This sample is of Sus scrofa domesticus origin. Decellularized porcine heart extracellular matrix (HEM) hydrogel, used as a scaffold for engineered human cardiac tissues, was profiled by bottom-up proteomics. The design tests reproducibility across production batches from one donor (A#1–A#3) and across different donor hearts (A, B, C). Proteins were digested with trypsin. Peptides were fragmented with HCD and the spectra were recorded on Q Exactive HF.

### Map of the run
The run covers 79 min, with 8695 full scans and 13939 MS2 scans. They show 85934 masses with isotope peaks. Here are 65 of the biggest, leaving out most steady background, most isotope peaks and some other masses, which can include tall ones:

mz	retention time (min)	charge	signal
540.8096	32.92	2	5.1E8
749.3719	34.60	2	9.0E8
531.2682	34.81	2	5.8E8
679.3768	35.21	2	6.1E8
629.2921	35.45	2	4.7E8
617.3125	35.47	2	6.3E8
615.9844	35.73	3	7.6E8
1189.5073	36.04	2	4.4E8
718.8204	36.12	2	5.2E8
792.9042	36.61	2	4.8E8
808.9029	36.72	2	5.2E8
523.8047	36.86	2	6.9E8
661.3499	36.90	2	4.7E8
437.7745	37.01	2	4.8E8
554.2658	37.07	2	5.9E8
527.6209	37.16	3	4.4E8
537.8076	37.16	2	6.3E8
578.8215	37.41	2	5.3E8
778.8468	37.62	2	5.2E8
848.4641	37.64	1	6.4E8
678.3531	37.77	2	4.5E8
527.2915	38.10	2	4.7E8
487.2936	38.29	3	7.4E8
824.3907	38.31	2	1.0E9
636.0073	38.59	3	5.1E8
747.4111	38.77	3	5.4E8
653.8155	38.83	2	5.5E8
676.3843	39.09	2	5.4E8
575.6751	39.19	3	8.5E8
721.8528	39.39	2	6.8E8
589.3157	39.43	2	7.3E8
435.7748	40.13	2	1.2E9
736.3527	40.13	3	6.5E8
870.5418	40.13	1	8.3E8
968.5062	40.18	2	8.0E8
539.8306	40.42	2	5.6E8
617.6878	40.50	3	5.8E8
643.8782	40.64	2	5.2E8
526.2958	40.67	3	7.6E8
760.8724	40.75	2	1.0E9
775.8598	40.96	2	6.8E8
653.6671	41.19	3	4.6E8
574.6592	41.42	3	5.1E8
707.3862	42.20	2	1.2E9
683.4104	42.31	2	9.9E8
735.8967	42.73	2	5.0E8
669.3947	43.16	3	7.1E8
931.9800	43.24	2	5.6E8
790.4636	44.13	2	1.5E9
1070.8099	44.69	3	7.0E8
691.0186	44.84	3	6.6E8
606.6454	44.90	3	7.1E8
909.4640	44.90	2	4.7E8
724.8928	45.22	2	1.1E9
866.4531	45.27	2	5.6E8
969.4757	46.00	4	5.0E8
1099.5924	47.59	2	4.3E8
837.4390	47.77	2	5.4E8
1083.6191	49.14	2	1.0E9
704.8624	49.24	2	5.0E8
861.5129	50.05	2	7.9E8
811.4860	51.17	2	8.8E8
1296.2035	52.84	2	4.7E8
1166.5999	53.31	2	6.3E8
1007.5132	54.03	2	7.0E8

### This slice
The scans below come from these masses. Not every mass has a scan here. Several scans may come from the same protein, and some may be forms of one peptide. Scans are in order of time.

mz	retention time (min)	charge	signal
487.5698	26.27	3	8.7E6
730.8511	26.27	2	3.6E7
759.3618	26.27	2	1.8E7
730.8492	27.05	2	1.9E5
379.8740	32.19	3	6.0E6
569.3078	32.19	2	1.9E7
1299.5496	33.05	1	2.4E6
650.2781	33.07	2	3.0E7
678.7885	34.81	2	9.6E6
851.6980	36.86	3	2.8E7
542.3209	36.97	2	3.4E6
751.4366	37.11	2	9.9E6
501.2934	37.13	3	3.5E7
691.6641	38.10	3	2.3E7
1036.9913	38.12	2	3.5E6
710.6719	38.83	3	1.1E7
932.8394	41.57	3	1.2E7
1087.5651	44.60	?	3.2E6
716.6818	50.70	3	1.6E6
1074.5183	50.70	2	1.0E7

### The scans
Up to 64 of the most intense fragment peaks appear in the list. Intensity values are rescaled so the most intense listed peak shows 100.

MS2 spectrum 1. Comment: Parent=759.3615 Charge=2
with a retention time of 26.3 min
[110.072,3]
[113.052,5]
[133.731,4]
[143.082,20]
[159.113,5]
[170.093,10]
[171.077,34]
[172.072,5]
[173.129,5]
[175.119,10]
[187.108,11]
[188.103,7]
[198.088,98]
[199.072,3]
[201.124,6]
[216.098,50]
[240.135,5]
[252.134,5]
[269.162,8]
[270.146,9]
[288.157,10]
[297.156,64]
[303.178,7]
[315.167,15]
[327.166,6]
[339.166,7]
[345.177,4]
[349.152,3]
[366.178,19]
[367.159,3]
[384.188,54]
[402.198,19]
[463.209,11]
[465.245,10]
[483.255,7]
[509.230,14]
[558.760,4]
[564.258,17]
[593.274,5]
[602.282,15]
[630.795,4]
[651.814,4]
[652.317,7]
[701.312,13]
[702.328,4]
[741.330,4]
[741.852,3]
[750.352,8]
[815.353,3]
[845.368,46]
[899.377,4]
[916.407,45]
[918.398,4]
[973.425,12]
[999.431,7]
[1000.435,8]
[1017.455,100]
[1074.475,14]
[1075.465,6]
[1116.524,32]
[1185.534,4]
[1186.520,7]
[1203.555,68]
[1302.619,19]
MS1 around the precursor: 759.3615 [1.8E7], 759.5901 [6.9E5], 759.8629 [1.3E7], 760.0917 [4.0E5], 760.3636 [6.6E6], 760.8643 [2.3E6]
Suggested sequence: (cam)-GTVSVTASGHTC(cam)QR
Estimated confidence: 0.75
From: Plasminogen (PLG, P06867), if the peptide is right
Ion assignments: 175.119: y1 | 303.178: y2 | 463.209: y3 | 564.258: y4 | 701.312: y5 | 845.368: y7 | 916.407: y8 | 1017.455: y9 | 509.230: y9++ | 1116.524: y10 | 558.760: y10++ | 1203.555: y11 | 602.282: y11++ | 1302.619: y12 | 651.814: y12++ | 216.098: b2 | 315.167: b3 | 402.198: b4 | 899.377: y8-NH3 | 1000.435: y9-NH3 | 1185.534: y11-H2O | 1186.520: y11-NH3 | 593.274: y11-H2O++ | 198.088: b2-H2O | 297.156: b3-H2O | 384.188: b4-H2O | 483.255: b5-H2O | 188.103: a2 | 750.352: p-H2O++ | 159.113: int VS-CO | 173.129: int TV-CO | 187.108: int VS | 201.124: int TV | 270.146: int TVS-H2O | 288.157: int TVS | 110.072: imm(H)

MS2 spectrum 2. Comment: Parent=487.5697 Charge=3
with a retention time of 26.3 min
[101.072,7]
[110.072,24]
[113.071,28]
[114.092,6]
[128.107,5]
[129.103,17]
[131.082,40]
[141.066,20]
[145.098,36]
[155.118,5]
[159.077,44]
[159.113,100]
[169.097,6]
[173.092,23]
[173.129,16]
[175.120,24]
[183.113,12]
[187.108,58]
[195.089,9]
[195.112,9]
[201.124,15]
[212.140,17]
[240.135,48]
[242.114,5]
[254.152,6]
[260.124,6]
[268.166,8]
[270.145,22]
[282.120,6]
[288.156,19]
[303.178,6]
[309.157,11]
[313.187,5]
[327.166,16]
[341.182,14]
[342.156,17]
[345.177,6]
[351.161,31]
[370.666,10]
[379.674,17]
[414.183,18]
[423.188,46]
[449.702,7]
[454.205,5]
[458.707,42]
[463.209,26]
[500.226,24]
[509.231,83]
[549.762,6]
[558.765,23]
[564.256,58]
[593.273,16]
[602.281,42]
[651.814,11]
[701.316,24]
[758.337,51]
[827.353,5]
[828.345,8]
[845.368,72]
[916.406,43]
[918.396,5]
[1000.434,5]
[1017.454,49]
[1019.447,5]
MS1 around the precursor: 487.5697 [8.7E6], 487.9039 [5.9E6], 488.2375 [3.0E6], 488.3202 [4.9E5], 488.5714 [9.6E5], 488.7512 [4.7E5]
Suggested sequence: GTVSVTASGHTC(cam)QR
Estimated confidence: 0.99
From: Plasminogen (PLG, P06867)
Ion assignments: 175.120: y1 | 303.178: y2 | 463.209: y3 | 564.256: y4 | 701.316: y5 | 351.161: y5++ | 758.337: y6 | 379.674: y6++ | 845.368: y7 | 423.188: y7++ | 916.406: y8 | 458.707: y8++ | 1017.454: y9 | 509.231: y9++ | 558.765: y10++ | 602.281: y11++ | 651.814: y12++ | 159.077: b2 | 345.177: b4 | 342.156: y5-H2O++ | 370.666: y6-H2O++ | 827.353: y7-H2O | 828.345: y7-NH3 | 414.183: y7-H2O++ | 449.702: y8-H2O++ | 1000.434: y9-NH3 | 500.226: y9-H2O++ | 549.762: y10-H2O++ | 593.273: y11-H2O++ | 141.066: b2-H2O | 240.135: b3-H2O | 327.166: b4-H2O | 131.082: a2 | 145.098: int TA-CO | 159.113: int VS-CO | 169.097: int VS-H2O | 173.092: int TA | 173.129: int TV-CO | 183.113: int TV-H2O | 187.108: int VS | 195.089: int GH | 201.124: int TV | 242.114: int TAS-H2O | 260.124: int TAS | 270.145: int TVS-H2O | 282.120: int SGH | 288.156: int TVS | 101.072: imm(Q) | 110.072: imm(H)

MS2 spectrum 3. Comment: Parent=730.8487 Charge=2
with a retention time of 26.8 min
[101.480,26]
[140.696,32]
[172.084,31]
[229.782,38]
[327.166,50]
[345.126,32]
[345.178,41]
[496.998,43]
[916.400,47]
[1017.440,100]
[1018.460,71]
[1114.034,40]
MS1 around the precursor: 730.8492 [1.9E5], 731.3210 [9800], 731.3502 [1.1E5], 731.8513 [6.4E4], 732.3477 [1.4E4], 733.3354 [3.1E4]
The same neutral mass as scan 2, in a different charge state. The peaks in common include scan 2's b4, y8 and y9.
Suggested sequence: GTVSVTASGHTC(cam)QR
Estimated confidence: 0.60
From: Plasminogen (PLG, P06867), if the peptide is right
Ion assignments: 916.400: y8 | 1017.440: y9 | 345.178: b4 | 327.166: b4-H2O

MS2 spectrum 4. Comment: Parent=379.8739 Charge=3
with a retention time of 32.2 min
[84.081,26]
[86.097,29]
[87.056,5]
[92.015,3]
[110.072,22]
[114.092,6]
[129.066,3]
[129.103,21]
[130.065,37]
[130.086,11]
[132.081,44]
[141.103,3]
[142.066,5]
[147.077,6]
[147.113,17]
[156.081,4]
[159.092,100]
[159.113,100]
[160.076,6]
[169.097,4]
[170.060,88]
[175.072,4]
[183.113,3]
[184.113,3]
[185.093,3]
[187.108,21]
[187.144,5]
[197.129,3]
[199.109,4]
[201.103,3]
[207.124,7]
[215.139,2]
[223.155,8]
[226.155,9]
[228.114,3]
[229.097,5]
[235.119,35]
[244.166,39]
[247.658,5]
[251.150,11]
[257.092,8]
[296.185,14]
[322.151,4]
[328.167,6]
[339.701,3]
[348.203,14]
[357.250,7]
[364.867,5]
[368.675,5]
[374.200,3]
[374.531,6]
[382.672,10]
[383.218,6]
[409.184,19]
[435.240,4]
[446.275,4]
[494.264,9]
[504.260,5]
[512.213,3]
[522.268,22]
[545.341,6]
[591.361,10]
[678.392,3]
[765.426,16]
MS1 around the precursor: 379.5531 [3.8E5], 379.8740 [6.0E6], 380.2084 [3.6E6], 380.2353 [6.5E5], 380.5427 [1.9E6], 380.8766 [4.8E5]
Suggested sequence: WSVSSPHIPK
Estimated confidence: 0.99
From: Plasminogen (PLG, P06867)
Ion assignments: 147.113: y1 | 244.166: y2 | 357.250: y3 | 247.658: y4++ | 591.361: y5 | 296.185: y5++ | 678.392: y6 | 339.701: y6++ | 765.426: y7 | 383.218: y7++ | 129.103: y1-H2O | 130.086: y1-NH3 | 226.155: y2-H2O | 374.200: p-NH3+++ | 322.151: int SPH | 348.203: int PHI | 409.184: int SSPH | 84.081: imm(K-NH3) | 86.097: imm(L/I) | 110.072: imm(H) | 159.092: imm(W)

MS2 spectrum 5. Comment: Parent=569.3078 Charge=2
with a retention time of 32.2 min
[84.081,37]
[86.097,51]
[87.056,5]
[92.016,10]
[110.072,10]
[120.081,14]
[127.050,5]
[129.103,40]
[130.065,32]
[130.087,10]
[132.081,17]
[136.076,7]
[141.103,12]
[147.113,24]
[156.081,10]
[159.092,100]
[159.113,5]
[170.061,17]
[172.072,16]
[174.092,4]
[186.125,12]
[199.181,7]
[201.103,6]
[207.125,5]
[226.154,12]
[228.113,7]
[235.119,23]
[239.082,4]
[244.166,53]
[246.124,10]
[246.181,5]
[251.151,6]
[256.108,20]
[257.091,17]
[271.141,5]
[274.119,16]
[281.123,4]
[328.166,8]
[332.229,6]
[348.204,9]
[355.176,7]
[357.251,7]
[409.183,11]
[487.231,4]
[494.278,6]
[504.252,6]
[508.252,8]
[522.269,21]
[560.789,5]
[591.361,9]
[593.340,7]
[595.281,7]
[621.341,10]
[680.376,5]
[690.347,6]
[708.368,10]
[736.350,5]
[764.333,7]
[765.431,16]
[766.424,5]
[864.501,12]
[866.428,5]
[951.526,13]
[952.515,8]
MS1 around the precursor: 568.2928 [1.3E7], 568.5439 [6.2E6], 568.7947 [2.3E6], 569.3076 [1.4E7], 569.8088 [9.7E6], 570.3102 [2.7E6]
Same neutral mass as scan 4, at another charge and at about the same time. Shared peaks include scan 4's y1, y2, y3, y5 and y7.
Suggested sequence: WSVSSPHIPK
Estimated confidence: 0.99
From: Plasminogen (PLG, P06867)
Ion assignments: 147.113: y1 | 244.166: y2 | 357.251: y3 | 591.361: y5 | 765.431: y7 | 864.501: y8 | 951.526: y9 | 274.119: b2 | 129.103: y1-H2O | 130.087: y1-NH3 | 226.154: y2-H2O | 256.108: b2-H2O | 355.176: b3-H2O | 246.124: a2 | 560.789: p-NH3++ | 207.125: int PH-CO | 235.119: int PH | 251.151: int HI | 348.204: int PHI | 409.183: int SSPH | 84.081: imm(K-NH3) | 86.097: imm(L/I) | 110.072: imm(H) | 159.092: imm(W)

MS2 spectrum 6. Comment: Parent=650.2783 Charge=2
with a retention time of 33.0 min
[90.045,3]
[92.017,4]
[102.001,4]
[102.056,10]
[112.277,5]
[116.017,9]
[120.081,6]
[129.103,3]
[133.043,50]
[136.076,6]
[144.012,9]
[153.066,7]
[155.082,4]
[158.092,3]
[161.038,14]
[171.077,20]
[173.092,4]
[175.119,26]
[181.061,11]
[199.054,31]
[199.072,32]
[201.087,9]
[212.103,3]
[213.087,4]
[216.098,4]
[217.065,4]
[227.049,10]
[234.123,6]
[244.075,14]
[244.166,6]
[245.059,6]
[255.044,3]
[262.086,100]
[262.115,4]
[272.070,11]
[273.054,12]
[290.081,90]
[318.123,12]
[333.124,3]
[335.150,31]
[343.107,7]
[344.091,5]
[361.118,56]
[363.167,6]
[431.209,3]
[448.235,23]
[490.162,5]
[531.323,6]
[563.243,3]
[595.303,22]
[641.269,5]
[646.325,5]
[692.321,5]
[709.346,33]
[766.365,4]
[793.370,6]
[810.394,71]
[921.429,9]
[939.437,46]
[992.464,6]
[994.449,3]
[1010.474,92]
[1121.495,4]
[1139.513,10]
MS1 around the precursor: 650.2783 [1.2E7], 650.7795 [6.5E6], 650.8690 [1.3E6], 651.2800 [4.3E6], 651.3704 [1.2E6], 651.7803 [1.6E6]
Suggested sequence: C(cam)EAETNFIC(cam)R
Estimated confidence: 0.99
From: Plasminogen (PLG, P06867)
Ion assignments: 175.119: y1 | 335.150: y2 | 448.235: y3 | 595.303: y4 | 709.346: y5 | 810.394: y6 | 939.437: y7 | 1010.474: y8 | 1139.513: y9 | 290.081: b2 | 361.118: b3 | 490.162: b4 | 158.092: y1-NH3 | 318.123: y2-NH3 | 431.209: y3-NH3 | 692.321: y5-NH3 | 793.370: y6-NH3 | 921.429: y7-H2O | 992.464: y8-H2O | 1121.495: y9-H2O | 272.070: b2-H2O | 343.107: b3-H2O | 133.043: a1 | 262.086: a2 | 333.124: a3 | 641.269: p-H2O++ | 173.092: int EA-CO | 201.087: int EA | 216.098: int TN | 363.167: int TNF | 102.056: imm(E) | 120.081: imm(F)

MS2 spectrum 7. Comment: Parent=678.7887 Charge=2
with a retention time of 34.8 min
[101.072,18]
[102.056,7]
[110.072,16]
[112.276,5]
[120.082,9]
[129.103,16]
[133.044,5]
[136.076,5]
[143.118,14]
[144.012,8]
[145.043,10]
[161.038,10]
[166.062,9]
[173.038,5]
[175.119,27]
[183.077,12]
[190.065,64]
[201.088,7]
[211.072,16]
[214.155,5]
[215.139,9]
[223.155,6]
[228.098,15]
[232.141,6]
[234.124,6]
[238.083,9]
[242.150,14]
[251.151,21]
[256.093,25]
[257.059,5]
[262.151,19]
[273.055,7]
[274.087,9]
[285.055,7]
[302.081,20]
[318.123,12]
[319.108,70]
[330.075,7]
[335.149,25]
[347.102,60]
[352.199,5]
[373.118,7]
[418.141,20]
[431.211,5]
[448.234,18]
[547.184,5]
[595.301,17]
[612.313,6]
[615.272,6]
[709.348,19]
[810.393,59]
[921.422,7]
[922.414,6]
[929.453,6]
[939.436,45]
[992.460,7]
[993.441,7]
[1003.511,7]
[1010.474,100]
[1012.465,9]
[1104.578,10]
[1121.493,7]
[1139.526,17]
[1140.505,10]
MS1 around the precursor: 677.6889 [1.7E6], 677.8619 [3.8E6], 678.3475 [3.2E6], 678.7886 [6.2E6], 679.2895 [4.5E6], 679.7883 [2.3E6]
Against scan 6, the neutral mass is about 57.02 Da heavier. Recurring here: scan 6's y2, y3, y4, y5, y6, y7, y8 and y9. Shifted by that mass: scan 6's b2 to 347.102, b3 to 418.141, b4 to 547.184.
Suggested sequence: (cam)-C(cam)EAETNFIC(cam)R
Estimated confidence: 0.75
From: Plasminogen (PLG, P06867), if the peptide is right
Ion assignments: 175.119: y1 | 335.149: y2 | 448.234: y3 | 595.301: y4 | 709.348: y5 | 810.393: y6 | 939.436: y7 | 1010.474: y8 | 1139.526: y9 | 347.102: b2 | 418.141: b3 | 547.184: b4 | 318.123: y2-NH3 | 431.211: y3-NH3 | 921.422: y7-H2O | 922.414: y7-NH3 | 992.460: y8-H2O | 993.441: y8-NH3 | 190.065: a1 | 319.108: a2 | 183.077: int EA-H2O | 201.088: int EA | 102.056: imm(E) | 120.082: imm(F) | 133.044: imm(C(cam))

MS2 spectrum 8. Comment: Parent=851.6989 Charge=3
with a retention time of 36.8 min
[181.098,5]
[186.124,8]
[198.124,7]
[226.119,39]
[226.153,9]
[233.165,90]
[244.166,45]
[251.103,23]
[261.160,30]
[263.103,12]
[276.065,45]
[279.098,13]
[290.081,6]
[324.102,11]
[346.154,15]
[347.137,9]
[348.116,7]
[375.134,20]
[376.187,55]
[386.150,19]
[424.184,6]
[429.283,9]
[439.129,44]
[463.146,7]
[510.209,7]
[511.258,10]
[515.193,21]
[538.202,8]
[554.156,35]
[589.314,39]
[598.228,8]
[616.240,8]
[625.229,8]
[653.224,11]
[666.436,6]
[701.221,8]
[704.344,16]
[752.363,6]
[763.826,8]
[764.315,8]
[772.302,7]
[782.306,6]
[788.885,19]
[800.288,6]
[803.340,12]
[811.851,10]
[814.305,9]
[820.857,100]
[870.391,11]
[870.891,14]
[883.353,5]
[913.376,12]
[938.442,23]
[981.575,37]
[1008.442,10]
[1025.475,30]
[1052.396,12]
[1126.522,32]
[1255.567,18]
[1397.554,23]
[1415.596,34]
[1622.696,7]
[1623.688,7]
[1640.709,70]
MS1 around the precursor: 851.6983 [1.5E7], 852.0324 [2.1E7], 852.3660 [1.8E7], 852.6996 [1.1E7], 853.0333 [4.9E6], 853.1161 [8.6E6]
Suggested sequence: LFDYC(cam)DVPQC(cam)ETSSFDC(cam)GKPK
Estimated confidence: 0.99
From: a variant or close relative of Plasminogen (PLG, P06867)
Ion assignments: 244.166: y2 | 429.283: y4 | 589.314: y5 | 704.344: y6 | 938.442: y8 | 1025.475: y9 | 1126.522: y10 | 1255.567: y11 | 1415.596: y12 | 1640.709: y14 | 820.857: y14++ | 870.391: y15++ | 261.160: b2 | 376.187: b3 | 814.305: b6 | 913.376: b7 | 226.153: y2-H2O | 1008.442: y9-NH3 | 1622.696: y14-H2O | 1623.688: y14-NH3 | 811.851: y14-H2O++ | 233.165: a2 | 186.124: int GK | 198.124: int PQ-CO | 226.119: int PQ | 251.103: int DY-CO | 263.103: int FD | 276.065: int C(cam)D | 279.098: int DY | 290.081: int C(cam)E | 324.102: int YC(cam) | 346.154: int C(cam)GK | 375.134: int C(cam)DV | 386.150: int PQC(cam) | 439.129: int DYC(cam) | 515.193: int PQC(cam)E | 554.156: int DYC(cam)D | 616.240: int PQC(cam)ET | 870.891: y15++ isotope

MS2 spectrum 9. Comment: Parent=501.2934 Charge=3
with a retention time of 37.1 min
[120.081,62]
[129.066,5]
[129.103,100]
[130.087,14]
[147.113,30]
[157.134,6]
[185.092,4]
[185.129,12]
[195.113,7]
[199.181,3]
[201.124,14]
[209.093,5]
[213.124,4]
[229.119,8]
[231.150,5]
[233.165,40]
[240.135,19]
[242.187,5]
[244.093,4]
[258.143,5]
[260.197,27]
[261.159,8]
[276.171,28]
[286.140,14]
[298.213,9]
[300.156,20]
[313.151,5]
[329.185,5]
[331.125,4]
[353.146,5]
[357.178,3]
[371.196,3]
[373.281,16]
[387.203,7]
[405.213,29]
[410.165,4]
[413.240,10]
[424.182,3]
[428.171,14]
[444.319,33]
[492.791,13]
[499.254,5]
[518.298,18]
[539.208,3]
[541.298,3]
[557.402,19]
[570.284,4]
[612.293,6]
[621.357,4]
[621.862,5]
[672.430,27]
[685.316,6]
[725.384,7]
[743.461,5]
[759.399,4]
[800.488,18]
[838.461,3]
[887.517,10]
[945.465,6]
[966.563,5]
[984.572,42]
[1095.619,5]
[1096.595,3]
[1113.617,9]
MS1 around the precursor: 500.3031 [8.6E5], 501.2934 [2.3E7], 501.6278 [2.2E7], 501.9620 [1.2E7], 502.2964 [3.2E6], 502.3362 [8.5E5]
Suggested sequence: LFKEPSGADIALLK
Estimated confidence: 0.99
From: a variant or close relative of Plasminogen (PLG, P06867)
Ion assignments: 147.113: y1 | 260.197: y2 | 373.281: y3 | 444.319: y4 | 557.402: y5 | 672.430: y6 | 743.461: y7 | 800.488: y8 | 887.517: y9 | 984.572: y10 | 492.791: y10++ | 1113.617: y11 | 621.357: y12++ | 261.159: b2 | 518.298: b4 | 759.399: b7 | 945.465: b9 | 129.103: y1-H2O | 130.087: y1-NH3 | 242.187: y2-H2O | 966.563: y10-H2O | 1096.595: y11-NH3 | 233.165: a2 | 129.066: int GA | 157.134: int IA-CO | 185.092: int PS | 185.129: int IA | 201.124: int DI-CO | 229.119: int DI | 240.135: int KE-H2O | 244.093: int GAD | 258.143: int KE | 276.171: int FK | 298.213: int IAL | 300.156: int ADI | 313.151: int PSGA | 331.125: int SGAD | 357.178: int GADI | 371.196: int ADIA | 387.203: int FKE-H2O | 405.213: int FKE | 413.240: int DIAL | 120.081: imm(F) | 621.862: y12++ isotope

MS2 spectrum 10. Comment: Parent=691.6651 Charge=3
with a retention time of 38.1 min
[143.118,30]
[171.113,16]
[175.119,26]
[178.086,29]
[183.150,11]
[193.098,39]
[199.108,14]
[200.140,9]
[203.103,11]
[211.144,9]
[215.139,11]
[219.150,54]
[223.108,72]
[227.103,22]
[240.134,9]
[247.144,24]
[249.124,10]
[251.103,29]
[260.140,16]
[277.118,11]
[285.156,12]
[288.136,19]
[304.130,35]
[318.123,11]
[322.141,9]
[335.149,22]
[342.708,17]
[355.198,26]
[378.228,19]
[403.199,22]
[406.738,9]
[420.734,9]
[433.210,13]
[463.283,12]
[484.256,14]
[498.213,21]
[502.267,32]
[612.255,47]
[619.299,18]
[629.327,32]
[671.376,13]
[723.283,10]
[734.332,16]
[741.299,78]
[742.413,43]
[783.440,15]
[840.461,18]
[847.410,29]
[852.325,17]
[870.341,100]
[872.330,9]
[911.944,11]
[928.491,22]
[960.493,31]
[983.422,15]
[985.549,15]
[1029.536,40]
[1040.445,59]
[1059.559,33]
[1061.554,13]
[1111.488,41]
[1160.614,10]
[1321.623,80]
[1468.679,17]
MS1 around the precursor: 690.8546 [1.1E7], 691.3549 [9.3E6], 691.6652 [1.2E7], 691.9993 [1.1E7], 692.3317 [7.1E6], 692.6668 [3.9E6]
Suggested sequence: YSPEKFPLAGLEENYC(cam)R
Estimated confidence: 0.99
From: Plasminogen (PLG, P06867)
Ion assignments: 175.119: y1 | 335.149: y2 | 498.213: y3 | 612.255: y4 | 741.299: y5 | 870.341: y6 | 983.422: y7 | 1040.445: y8 | 1111.488: y9 | 1321.623: y11 | 1468.679: y12 | 911.944: y15++ | 251.103: b2 | 318.123: y2-NH3 | 723.283: y5-H2O | 852.325: y6-H2O | 223.108: a2 | 143.118: int GL-CO | 171.113: int GL | 183.150: int PL-CO | 199.108: int PE-CO | 211.144: int PL | 227.103: int PE | 355.198: int PEK | 502.267: int PEKF

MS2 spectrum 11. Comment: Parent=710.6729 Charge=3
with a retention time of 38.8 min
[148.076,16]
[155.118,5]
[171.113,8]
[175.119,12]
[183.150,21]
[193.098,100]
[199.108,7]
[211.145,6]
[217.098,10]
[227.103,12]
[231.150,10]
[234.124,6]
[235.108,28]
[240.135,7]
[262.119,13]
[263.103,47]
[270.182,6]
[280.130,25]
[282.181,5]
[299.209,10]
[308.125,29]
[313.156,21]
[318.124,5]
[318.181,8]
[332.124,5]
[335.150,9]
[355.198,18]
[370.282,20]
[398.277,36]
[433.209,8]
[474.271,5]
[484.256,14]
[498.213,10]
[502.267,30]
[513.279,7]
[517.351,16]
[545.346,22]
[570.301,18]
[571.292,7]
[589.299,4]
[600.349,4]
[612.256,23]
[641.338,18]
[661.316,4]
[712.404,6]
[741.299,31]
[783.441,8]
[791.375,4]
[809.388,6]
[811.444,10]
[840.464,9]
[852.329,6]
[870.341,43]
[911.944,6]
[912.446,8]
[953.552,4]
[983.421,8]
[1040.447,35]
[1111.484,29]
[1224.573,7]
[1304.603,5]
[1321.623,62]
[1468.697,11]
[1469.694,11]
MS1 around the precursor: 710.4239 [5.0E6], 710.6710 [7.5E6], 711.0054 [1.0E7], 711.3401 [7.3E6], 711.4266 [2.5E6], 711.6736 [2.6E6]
Compared with scan 10, this peptide measures about 57.02 Da heavier. Shared peaks include that scan's y5, y6, y7, y8, y9, y11, y12 and y15++. Shifted by that mass: scan 10's b2 to 308.125.
Suggested sequence: (cam)-YSPEKFPLAGLEENYC(cam)R
Estimated confidence: 0.75
From: Plasminogen (PLG, P06867), if the peptide is right
Ion assignments: 175.119: y1 | 335.150: y2 | 498.213: y3 | 612.256: y4 | 741.299: y5 | 870.341: y6 | 983.421: y7 | 1040.447: y8 | 1111.484: y9 | 1224.573: y10 | 1321.623: y11 | 661.316: y11++ | 1468.697: y12 | 911.944: y15++ | 308.125: b2 | 809.388: b6 | 318.124: y2-NH3 | 852.329: y6-H2O | 1304.603: y11-NH3 | 791.375: b6-H2O | 193.098: a1 | 280.130: a2 | 171.113: int GL | 183.150: int PL-CO | 199.108: int PE-CO | 211.145: int PL | 227.103: int PE | 282.181: int PLA | 355.198: int PEK | 502.267: int PEKF | 712.404: int PEKFPL | 912.446: y15++ isotope | 1469.694: y12 isotope

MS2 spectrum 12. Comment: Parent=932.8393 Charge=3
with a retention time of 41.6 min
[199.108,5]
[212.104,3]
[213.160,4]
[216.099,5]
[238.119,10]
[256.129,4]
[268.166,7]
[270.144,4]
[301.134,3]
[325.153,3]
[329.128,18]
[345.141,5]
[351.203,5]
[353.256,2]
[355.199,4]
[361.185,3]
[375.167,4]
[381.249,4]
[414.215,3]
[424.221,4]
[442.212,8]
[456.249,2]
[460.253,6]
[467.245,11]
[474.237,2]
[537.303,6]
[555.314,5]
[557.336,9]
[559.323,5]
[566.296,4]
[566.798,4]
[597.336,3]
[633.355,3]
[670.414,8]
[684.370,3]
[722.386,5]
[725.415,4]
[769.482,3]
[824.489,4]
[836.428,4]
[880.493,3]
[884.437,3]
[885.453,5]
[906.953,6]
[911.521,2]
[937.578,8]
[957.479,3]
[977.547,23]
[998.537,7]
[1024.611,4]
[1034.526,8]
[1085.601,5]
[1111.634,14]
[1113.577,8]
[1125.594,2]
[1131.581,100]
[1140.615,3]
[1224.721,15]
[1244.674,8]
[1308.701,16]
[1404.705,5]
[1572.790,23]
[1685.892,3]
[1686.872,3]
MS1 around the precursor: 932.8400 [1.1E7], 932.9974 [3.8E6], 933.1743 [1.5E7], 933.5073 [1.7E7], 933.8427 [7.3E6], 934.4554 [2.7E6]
Suggested sequence: LSSPAVITDKVIPAC(cam)LPTPNYVVADR
Estimated confidence: 0.99
From: a variant or close relative of Plasminogen (PLG, P06867)
Ion assignments: 361.185: y3 | 460.253: y4 | 559.323: y5 | 722.386: y6 | 836.428: y7 | 467.245: y8++ | 1034.526: y9 | 1131.581: y10 | 566.296: y10++ | 1244.674: y11 | 1404.705: y12 | 1572.790: y14 | 1685.892: y15 | 456.249: b5 | 555.314: b6 | 1111.634: b11 | 1224.721: b12 | 1113.577: y10-H2O | 270.144: b3-H2O | 537.303: b6-H2O | 199.108: int PT | 212.104: int PN | 213.160: int VI | 238.119: int SPA-H2O | 256.129: int SPA | 268.166: int PAV | 329.128: int PAC(cam) | 355.199: int SPAV | 375.167: int PNY | 381.249: int PAVI | 442.212: int IPAC(cam) | 474.237: int PNYV | 566.798: y10++ isotope

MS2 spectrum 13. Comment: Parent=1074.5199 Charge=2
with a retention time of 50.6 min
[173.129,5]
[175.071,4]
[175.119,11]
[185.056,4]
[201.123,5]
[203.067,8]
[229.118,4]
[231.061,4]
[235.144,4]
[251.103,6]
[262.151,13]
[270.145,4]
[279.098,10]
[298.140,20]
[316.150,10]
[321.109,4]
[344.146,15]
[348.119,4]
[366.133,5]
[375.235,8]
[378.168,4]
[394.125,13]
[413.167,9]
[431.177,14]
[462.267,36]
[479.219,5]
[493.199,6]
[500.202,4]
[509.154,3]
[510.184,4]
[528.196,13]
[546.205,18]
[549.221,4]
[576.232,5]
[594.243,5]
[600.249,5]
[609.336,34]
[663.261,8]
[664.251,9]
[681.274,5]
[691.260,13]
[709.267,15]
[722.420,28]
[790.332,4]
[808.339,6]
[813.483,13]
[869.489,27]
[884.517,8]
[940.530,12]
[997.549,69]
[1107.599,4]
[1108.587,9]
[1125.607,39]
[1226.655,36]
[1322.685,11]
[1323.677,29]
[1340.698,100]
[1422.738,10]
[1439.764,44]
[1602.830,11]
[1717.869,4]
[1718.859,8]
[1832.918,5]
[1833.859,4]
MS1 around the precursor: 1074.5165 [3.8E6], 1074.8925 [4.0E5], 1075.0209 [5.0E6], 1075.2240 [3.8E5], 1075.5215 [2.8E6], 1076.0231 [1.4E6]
Suggested sequence: DSLDDYVNTQGAFLFSLSR
Estimated confidence: 0.99
From: Plasminogen (PLG, P06867)
Ion assignments: 175.119: y1 | 262.151: y2 | 375.235: y3 | 462.267: y4 | 609.336: y5 | 722.420: y6 | 869.489: y7 | 940.530: y8 | 997.549: y9 | 1125.607: y10 | 1226.655: y11 | 1340.698: y12 | 1439.764: y13 | 1602.830: y14 | 1717.869: y15 | 203.067: b2 | 316.150: b3 | 431.177: b4 | 546.205: b5 | 709.267: b6 | 808.339: b7 | 1107.599: y10-H2O | 1108.587: y10-NH3 | 1322.685: y12-H2O | 1323.677: y12-NH3 | 1422.738: y13-NH3 | 185.056: b2-H2O | 298.140: b3-H2O | 413.167: b4-H2O | 528.196: b5-H2O | 691.260: b6-H2O | 790.332: b7-H2O | 175.071: a2 | 681.274: a6 | 173.129: int SL-CO | 201.123: int SL | 229.118: int LD | 231.061: int DD | 251.103: int DY-CO | 279.098: int DY | 344.146: int LDD | 378.168: int DYV | 394.125: int DDY | 1718.859: y15 isotope

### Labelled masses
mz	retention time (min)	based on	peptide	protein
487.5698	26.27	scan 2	GTVSVTASGHTC(cam)QR	PLG
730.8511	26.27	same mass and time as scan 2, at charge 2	GTVSVTASGHTC(cam)QR	PLG
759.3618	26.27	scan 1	(cam)-GTVSVTASGHTC(cam)QR (uncertain)	PLG, if the peptide is right
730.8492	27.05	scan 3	GTVSVTASGHTC(cam)QR (uncertain)	PLG, if the peptide is right
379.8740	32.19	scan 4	WSVSSPHIPK	PLG
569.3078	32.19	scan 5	WSVSSPHIPK	PLG
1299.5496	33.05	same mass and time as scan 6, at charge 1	C(cam)EAETNFIC(cam)R	PLG
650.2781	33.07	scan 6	C(cam)EAETNFIC(cam)R	PLG
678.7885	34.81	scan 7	(cam)-C(cam)EAETNFIC(cam)R (uncertain)	PLG, if the peptide is right
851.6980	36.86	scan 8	LFDYC(cam)DVPQC(cam)ETSSFDC(cam)GKPK	a variant or close relative of PLG
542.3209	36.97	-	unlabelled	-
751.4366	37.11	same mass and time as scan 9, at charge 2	LFKEPSGADIALLK	a variant or close relative of PLG
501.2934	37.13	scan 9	LFKEPSGADIALLK	a variant or close relative of PLG
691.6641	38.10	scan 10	YSPEKFPLAGLEENYC(cam)R	PLG
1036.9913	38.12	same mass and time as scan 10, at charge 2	YSPEKFPLAGLEENYC(cam)R	PLG
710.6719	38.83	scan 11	(cam)-YSPEKFPLAGLEENYC(cam)R (uncertain)	PLG, if the peptide is right
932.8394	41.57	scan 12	LSSPAVITDKVIPAC(cam)LPTPNYVVADR	a variant or close relative of PLG
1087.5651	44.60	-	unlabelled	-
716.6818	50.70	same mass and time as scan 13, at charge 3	DSLDDYVNTQGAFLFSLSR	PLG
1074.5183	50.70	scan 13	DSLDDYVNTQGAFLFSLSR	PLG

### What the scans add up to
- Scans 2, 4, 5, 6, 8, 9, 10, 12 and 13: 8 peptides of Plasminogen (PLG, P06867) or of its close relatives. Scans 1, 3, 7 and 11 may belong here too.